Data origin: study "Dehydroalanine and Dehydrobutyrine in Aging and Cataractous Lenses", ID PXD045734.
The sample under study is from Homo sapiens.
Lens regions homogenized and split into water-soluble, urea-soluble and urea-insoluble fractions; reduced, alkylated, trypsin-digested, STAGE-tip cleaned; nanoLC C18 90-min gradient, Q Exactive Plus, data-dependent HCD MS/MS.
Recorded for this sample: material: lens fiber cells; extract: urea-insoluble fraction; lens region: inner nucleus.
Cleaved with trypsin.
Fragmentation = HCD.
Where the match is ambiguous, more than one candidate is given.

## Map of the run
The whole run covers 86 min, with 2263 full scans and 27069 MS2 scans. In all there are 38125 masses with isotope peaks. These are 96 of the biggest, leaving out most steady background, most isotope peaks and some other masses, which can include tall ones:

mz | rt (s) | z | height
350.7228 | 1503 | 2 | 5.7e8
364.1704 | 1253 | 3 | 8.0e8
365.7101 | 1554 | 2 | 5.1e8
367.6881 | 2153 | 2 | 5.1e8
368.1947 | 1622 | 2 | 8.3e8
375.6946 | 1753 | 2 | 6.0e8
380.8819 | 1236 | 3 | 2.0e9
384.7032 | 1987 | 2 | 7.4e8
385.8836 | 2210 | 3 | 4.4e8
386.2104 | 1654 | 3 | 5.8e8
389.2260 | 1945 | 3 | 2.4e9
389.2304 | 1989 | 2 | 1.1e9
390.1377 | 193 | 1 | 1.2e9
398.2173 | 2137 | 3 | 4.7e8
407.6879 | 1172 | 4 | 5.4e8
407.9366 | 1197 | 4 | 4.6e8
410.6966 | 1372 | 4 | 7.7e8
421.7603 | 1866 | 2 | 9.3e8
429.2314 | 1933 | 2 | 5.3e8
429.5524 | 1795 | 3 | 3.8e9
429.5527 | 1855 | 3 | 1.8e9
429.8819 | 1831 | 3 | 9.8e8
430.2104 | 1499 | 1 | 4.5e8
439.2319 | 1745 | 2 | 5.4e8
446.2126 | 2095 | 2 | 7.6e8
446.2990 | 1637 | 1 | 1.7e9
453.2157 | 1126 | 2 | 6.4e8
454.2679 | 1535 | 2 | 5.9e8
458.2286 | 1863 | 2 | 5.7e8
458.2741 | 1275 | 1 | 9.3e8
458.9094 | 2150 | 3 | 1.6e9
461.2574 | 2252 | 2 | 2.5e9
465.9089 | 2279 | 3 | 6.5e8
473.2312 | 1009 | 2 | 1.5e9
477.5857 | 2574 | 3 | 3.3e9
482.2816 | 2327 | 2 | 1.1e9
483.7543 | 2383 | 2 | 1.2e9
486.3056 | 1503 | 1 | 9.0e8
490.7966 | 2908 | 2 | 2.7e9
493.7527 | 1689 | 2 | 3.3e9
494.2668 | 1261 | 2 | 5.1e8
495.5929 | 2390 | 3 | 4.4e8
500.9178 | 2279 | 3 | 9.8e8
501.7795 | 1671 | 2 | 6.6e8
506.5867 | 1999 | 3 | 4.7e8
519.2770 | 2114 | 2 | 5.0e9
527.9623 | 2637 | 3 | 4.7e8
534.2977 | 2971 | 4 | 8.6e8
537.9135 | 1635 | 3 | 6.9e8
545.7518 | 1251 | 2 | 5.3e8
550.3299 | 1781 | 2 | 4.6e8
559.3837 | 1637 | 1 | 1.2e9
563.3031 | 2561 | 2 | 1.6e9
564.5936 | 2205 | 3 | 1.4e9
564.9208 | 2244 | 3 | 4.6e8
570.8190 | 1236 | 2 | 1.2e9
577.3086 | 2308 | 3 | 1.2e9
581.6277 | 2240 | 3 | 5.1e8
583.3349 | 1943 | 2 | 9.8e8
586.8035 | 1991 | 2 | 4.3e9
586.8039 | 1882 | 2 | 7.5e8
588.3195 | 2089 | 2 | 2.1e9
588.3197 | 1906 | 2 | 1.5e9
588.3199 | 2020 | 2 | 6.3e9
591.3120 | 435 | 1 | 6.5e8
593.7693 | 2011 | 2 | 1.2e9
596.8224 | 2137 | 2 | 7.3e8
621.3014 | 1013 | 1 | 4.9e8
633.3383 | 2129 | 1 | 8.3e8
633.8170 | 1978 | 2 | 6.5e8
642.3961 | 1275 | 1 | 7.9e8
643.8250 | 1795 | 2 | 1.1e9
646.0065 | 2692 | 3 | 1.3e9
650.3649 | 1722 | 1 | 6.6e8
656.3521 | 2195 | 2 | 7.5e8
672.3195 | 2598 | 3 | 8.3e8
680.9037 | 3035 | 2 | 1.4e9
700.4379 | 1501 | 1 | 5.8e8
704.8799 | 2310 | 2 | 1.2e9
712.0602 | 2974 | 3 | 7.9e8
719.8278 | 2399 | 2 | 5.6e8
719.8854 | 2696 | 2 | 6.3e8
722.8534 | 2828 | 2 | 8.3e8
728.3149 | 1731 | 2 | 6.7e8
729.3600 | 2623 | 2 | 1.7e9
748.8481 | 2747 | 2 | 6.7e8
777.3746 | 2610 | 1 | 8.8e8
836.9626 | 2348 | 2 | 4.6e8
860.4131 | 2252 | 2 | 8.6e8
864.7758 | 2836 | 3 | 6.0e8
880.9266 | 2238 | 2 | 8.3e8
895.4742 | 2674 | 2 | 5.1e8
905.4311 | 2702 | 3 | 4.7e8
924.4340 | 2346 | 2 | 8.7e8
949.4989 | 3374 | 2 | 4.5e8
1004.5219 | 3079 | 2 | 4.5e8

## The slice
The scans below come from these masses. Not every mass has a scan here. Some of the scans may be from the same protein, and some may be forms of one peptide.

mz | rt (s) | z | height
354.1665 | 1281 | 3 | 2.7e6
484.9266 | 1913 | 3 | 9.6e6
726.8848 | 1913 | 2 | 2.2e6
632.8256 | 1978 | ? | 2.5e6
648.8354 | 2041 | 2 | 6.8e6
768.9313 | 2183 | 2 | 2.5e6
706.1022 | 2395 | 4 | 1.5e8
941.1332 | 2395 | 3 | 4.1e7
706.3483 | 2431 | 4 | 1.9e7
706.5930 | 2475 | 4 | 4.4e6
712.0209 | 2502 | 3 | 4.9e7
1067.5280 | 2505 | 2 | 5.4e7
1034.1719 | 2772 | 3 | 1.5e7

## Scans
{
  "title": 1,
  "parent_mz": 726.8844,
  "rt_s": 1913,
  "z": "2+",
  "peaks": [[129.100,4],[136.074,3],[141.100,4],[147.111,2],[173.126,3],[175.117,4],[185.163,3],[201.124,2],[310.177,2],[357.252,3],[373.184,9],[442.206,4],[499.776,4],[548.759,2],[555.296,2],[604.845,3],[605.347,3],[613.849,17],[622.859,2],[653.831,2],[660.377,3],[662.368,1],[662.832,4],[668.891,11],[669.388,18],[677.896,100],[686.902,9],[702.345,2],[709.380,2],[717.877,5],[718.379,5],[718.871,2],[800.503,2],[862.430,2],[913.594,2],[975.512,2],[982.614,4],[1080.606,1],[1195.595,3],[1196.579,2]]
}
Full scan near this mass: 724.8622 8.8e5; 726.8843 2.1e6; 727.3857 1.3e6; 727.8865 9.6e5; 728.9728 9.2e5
Peak annotations:
147.111 → y1 +K
357.252 → y3 +PI
800.503 → y7
913.594 → y8 +L
1195.595 → y10 +DS(ph)
373.184 → b3 +RTD
548.759 → b9(2+)
653.831 → b11(2+) +PI
982.614 → y9-H3PO4
442.206 → b4-H3PO4
555.296 → b5-H3PO4
499.776 → b9-H3PO4(2+)
604.845 → b11-H3PO4(2+)
677.896 → precursor-H3PO4(2+)
717.877 → precursor-H2O(2+)
718.379 → precursor-NH3(2+)
201.124 → int(LS)
605.347 → b11-H3PO4(2+) 13C
Peptide matches: {"RTDS(ph)LSSLRPIK": "very strong"}
Source protein: Beta-crystallin B2 (CRYBB2, P43320)

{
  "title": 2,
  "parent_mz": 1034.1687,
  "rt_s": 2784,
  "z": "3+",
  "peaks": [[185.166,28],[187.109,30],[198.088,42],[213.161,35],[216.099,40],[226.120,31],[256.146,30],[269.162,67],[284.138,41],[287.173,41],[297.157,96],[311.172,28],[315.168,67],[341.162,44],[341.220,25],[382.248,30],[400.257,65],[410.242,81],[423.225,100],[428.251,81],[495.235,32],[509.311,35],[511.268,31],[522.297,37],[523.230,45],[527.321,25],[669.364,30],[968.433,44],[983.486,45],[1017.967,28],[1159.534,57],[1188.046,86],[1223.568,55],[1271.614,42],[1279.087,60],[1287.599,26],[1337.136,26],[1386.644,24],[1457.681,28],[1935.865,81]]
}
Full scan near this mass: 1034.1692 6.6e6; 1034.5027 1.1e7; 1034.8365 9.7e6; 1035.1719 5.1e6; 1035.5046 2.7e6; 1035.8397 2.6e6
Peak annotations:
423.225 → y3 +FEK
522.297 → y4 +V
669.364 → y5 +F
983.486 → y8 +GEQ
1271.614 → y10 +C(cam)K
1386.644 → y11 +N(deam)
1457.681 → y12 +A
1935.865 → y16
968.433 → y16(2+)
1017.967 → y17(2+) +V
1159.534 → y19(2+) +PW
1188.046 → y20(2+) +G
1223.568 → y21(2+) +A
1287.599 → y22(2+) +Q
1337.136 → y23(2+) +V
216.099 → b3 +AGS
315.168 → b4 +V
428.251 → b5 +L
527.321 → b6 +V
1279.087 → y22-NH3(2+)
198.088 → b3-H2O
297.157 → b4-H2O
410.242 → b5-H2O
509.311 → b6-H2O
287.173 → a4
400.257 → a5
185.166 → int(VL-CO)
187.109 → int(SV)
213.161 → int(VL)
226.120 → int(AGP)
341.162 → int(GPW)
341.220 → int(LVQ)
Peptide matches: {"AGSVLVQAGPWVGYEQ(deam)AN(deam)C(cam)KGEQFVFEK": "strong"}
Source protein: Beta-crystallin B2 (CRYBB2, P43320)

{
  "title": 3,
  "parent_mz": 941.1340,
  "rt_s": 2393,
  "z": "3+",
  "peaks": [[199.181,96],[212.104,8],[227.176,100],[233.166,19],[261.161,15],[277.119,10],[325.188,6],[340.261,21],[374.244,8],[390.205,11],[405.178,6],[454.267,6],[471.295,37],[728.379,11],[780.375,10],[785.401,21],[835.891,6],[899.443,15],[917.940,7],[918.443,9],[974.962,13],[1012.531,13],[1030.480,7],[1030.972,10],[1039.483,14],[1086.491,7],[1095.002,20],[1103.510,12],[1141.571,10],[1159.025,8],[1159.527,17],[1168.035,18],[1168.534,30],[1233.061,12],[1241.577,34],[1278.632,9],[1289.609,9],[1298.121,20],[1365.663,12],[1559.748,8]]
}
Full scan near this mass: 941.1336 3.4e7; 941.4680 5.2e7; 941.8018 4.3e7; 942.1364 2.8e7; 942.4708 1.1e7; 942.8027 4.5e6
Peak annotations:
374.244 → y3 +NLK
471.295 → y4 +P
728.379 → y6 +PC(cam)
785.401 → y7 +G
899.443 → y8 +N
1012.531 → y9 +L
1141.571 → y10 +E
1278.632 → y11 +H
1365.663 → y12 +S
1559.748 → y14 +GH
780.375 → y14(2+)
917.940 → y16(2+) +FQ
974.962 → y17(2+) +N
1039.483 → y18(2+) +E
1103.510 → y19(2+) +Q
1168.035 → y20(2+) +E
1241.577 → y21(2+) +F
1298.121 → y22(2+) +I
227.176 → b2 +II
340.261 → b3 +I
454.267 → y4-NH3
835.891 → y15-NH3(2+)
1030.480 → y18-H2O(2+)
1030.972 → y18-NH3(2+)
1095.002 → y19-NH3(2+)
1159.025 → y20-H2O(2+)
1159.527 → y20-NH3(2+)
1233.061 → y21-NH3(2+)
1289.609 → y22-NH3(2+)
199.181 → a2
212.104 → int(PN)
233.166 → int(IF-CO)
261.161 → int(IF)
277.119 → int(FE)
325.188 → int(PNL)
390.205 → int(IFE)
405.178 → int(FEQ)
918.443 → y16(2+) 13C
1168.534 → y20(2+) 13C
Peptide matches: {"IIIFEQENFQGHSHELNGPC(cam)PNLK": "very strong"}
Source protein: Beta-crystallin B2 (CRYBB2, P43320)

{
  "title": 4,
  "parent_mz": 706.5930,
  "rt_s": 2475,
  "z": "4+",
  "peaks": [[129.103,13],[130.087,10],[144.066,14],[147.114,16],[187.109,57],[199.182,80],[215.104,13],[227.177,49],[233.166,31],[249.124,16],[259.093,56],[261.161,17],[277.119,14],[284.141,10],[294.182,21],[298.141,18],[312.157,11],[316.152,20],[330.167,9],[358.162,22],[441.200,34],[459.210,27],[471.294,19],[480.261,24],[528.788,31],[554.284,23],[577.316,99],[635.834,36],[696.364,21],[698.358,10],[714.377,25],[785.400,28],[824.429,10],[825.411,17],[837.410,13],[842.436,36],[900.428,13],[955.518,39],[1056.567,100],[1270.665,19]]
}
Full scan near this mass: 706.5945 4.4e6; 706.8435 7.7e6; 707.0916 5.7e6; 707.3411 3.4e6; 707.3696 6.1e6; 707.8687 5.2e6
Peak annotations:
147.114 → y1 +K
471.294 → y4 +PNL
785.400 → y7 +GPC(cam)
900.428 → y8 +N(deam)
227.177 → b2 +II
129.103 → y1-H2O
130.087 → y1-NH3
199.182 → a2
Peptide matches: {"IIIFEQEN(deam)FQGHSHELN(deam)GPC(cam)PNLK": "very weak", "IIIFEQ(deam)ENFQGHSHELN(deam)GPC(cam)PNLK": "very weak", "IIIFEQENFQ(deam)GHSHELN(deam)GPC(cam)PNLK": "very weak"}
Source protein: Beta-crystallin B2 (CRYBB2, P43320), if the peptide is right

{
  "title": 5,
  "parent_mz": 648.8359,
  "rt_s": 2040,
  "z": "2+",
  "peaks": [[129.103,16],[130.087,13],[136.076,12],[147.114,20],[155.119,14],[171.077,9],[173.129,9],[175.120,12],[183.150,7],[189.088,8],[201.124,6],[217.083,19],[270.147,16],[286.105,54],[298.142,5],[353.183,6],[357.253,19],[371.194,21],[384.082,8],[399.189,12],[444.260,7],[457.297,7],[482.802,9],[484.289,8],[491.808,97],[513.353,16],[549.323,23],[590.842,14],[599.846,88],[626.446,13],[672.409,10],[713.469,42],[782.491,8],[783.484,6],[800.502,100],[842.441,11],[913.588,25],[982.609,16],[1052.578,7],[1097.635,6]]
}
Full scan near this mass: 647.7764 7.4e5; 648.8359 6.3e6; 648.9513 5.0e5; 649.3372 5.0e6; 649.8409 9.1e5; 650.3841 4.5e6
Against scan 1, this peptide measures about 156.10 Da lighter. Shared peaks include scan 1's y1, y3, y7 and y8. Moved by the same mass: that scan's b3 to 217.083 (b2 here).
Peak annotations:
147.114 → y1 +K
357.253 → y3 +PI
513.353 → y4 +R
713.469 → y6 +SL
800.502 → y7 +S
913.588 → y8 +L
457.297 → y8(2+)
217.083 → b2 +TD
384.082 → b3 +S(ph)
129.103 → y1-H2O
130.087 → y1-NH3
782.491 → y7-H2O
982.609 → y9-H3PO4
491.808 → y9-H3PO4(2+)
1097.635 → y10-H3PO4
549.323 → y10-H3PO4(2+)
286.105 → b3-H3PO4
399.189 → b4-H3PO4
842.441 → b8-H3PO4
1052.578 → b10-H3PO4
189.088 → a2
599.846 → precursor-H3PO4(2+)
173.129 → int(LS-CO)
201.124 → int(LS)
444.260 → int(SSLR)
Peptide matches: {"TDS(ph)LSSLRPIK": "very strong"}
Source protein: Beta-crystallin B2 (CRYBB2, P43320)

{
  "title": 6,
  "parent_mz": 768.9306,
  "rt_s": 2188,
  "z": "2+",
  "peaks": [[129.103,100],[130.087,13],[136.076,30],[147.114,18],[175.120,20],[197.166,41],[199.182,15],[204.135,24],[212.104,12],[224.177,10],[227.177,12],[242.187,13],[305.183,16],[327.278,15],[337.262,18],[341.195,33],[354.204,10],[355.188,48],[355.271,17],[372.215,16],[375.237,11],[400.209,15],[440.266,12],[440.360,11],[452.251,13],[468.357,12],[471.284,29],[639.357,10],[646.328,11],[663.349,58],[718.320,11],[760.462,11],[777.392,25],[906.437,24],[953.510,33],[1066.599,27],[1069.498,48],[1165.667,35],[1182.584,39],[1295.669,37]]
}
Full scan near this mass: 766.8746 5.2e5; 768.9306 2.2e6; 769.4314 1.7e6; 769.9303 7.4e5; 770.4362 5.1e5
Peak annotations:
147.114 → y1 +K
204.135 → y2 +G
305.183 → y3 +T
452.251 → y4 +F
663.349 → y6 +PN
777.392 → y7 +N
906.437 → y8 +E
1069.498 → y9 +Y
1182.584 → y10 +L
1295.669 → y11 +I
242.187 → b2 +KI
355.271 → b3 +I
468.357 → b4 +L
760.462 → b6 +YE
129.103 → y1-H2O
130.087 → y1-NH3
646.328 → y6-NH3
224.177 → b2-H2O
337.262 → b3-H2O
327.278 → a3
440.360 → a4
199.182 → int(II-CO)
212.104 → int(NP)
227.177 → int(II)
136.076 → immonium Y
Peptide matches: {"KIILYENPNFTGK": "very strong"}
Source protein: Beta-crystallin B2 (CRYBB2, P43320)

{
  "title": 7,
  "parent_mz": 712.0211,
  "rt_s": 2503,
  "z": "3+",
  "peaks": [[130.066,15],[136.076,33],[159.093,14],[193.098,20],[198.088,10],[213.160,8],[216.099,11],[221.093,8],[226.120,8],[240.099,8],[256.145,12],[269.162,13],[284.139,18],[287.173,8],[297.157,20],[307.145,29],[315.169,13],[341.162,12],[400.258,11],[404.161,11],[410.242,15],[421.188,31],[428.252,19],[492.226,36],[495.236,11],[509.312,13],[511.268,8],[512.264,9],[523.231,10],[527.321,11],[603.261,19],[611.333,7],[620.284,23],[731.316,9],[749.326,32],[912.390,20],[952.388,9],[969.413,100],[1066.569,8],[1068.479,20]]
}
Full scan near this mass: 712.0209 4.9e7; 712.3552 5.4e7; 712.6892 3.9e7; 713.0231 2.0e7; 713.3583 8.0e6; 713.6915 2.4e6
Relative to scan 2, this peptide measures about 966.44 Da lighter. The peaks in common include scan 2's b3, b4, b5 and b6. Moved by the same mass: that scan's y16 to 969.413 (y8 here).
Peak annotations:
307.145 → y2 +C(cam)K
421.188 → y3 +N
492.226 → y4 +A
620.284 → y5 +Q
749.326 → y6 +E
912.390 → y7 +Y
969.413 → y8 +G
1068.479 → y9 +V
216.099 → b3 +AGS
315.169 → b4 +V
428.252 → b5 +L
527.321 → b6 +V
1066.569 → b11
404.161 → y3-NH3
603.261 → y5-NH3
731.316 → y6-H2O
952.388 → y8-NH3
198.088 → b3-H2O
297.157 → b4-H2O
410.242 → b5-H2O
509.312 → b6-H2O
287.173 → a4
400.258 → a5
193.098 → int(GY-CO)
213.160 → int(VL)
221.093 → int(GY)
226.120 → int(AGP)
256.145 → int(PW-CO)
284.139 → int(PW)
341.162 → int(GPW)
136.076 → immonium Y
159.093 → immonium W
Peptide matches: {"AGSVLVQAGPWVGYEQANC(cam)K": "very strong"}
Source protein: Beta-crystallin B2 (CRYBB2, P43320)

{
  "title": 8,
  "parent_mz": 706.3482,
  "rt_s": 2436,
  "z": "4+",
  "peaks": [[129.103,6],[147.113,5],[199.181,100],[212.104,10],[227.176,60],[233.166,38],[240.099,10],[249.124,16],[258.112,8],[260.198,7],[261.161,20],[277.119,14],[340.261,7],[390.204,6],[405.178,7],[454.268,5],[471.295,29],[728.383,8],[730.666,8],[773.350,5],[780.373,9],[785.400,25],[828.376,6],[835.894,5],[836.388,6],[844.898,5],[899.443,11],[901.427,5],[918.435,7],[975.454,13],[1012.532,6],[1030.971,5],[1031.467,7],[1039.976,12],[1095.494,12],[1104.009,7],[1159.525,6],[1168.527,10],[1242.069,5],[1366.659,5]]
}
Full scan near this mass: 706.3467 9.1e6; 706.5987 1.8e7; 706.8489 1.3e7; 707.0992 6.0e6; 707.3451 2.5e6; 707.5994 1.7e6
Compared with scan 3, the neutral mass is about 0.98 Da heavier. The peaks in common include that scan's b2, b3, y4, y6, y7, y8, y9 and y14(2+). Moved by the same mass, divided by the ion's charge: that scan's y16(2+) to 918.435, y17(2+) to 975.454, y18(2+) to 1039.976, y19(2+) to 1104.009, y20(2+) to 1168.527.
Peak annotations:
147.113 → y1 +K
260.198 → y2 +L
471.295 → y4 +PN
728.383 → y6 +PC(cam)
785.400 → y7 +G
899.443 → y8 +N
1012.532 → y9 +L
780.373 → y14(2+)
844.898 → y15(2+) +Q(deam)
918.435 → y16(2+) +F
975.454 → y17(2+) +N
1039.976 → y18(2+) +E
1104.009 → y19(2+) +Q
1168.527 → y20(2+) +E
1242.069 → y21(2+) +F
828.376 → y21(3+)
227.176 → b2 +II
340.261 → b3 +I
129.103 → y1-H2O
454.268 → y4-NH3
835.894 → y15-H2O(2+)
836.388 → y15-NH3(2+)
1030.971 → y18-H2O(2+)
1031.467 → y18-NH3(2+)
1095.494 → y19-NH3(2+)
1159.525 → y20-H2O(2+)
199.181 → a2
212.104 → int(PN)
233.166 → int(IF-CO)
240.099 → int(EQ-H2O)
249.124 → int(FE-CO)
258.112 → int(EQ)
261.161 → int(IF)
277.119 → int(FE)
390.204 → int(IFE)
405.178 → int(FEQ)
Peptide matches: {"IIIFEQENFQ(deam)GHSHELNGPC(cam)PNLK": "strong"}
Source protein: Beta-crystallin B2 (CRYBB2, P43320)

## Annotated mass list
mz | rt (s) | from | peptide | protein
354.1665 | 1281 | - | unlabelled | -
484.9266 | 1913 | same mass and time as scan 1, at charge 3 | RTDS(ph)LSSLRPIK | CRYBB2
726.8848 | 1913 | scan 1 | RTDS(ph)LSSLRPIK | CRYBB2
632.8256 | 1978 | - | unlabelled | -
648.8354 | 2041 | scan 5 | TDS(ph)LSSLRPIK | CRYBB2
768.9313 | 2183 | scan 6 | KIILYENPNFTGK | CRYBB2
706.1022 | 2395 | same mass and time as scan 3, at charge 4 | IIIFEQENFQGHSHELNGPC(cam)PNLK | CRYBB2
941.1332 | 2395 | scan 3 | IIIFEQENFQGHSHELNGPC(cam)PNLK | CRYBB2
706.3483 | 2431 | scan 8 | IIIFEQENFQ(deam)GHSHELNGPC(cam)PNLK | CRYBB2
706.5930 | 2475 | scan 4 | IIIFEQEN(deam)FQGHSHELN(deam)GPC(cam)PNLK (only a guess) | CRYBB2, if the peptide is right
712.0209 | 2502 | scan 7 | AGSVLVQAGPWVGYEQANC(cam)K | CRYBB2
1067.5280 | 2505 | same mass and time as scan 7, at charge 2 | AGSVLVQAGPWVGYEQANC(cam)K | CRYBB2
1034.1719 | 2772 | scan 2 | AGSVLVQAGPWVGYEQ(deam)AN(deam)C(cam)KGEQFVFEK | CRYBB2

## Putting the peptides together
- Scans 1, 2, 3, 5, 6, 7 and 8: 6 peptides of Beta-crystallin B2 (CRYBB2, P43320). These scans cover residues 19-42, 49-76, 90-101 and 108-120 of its 205 residues. Scan 4 may belong here too.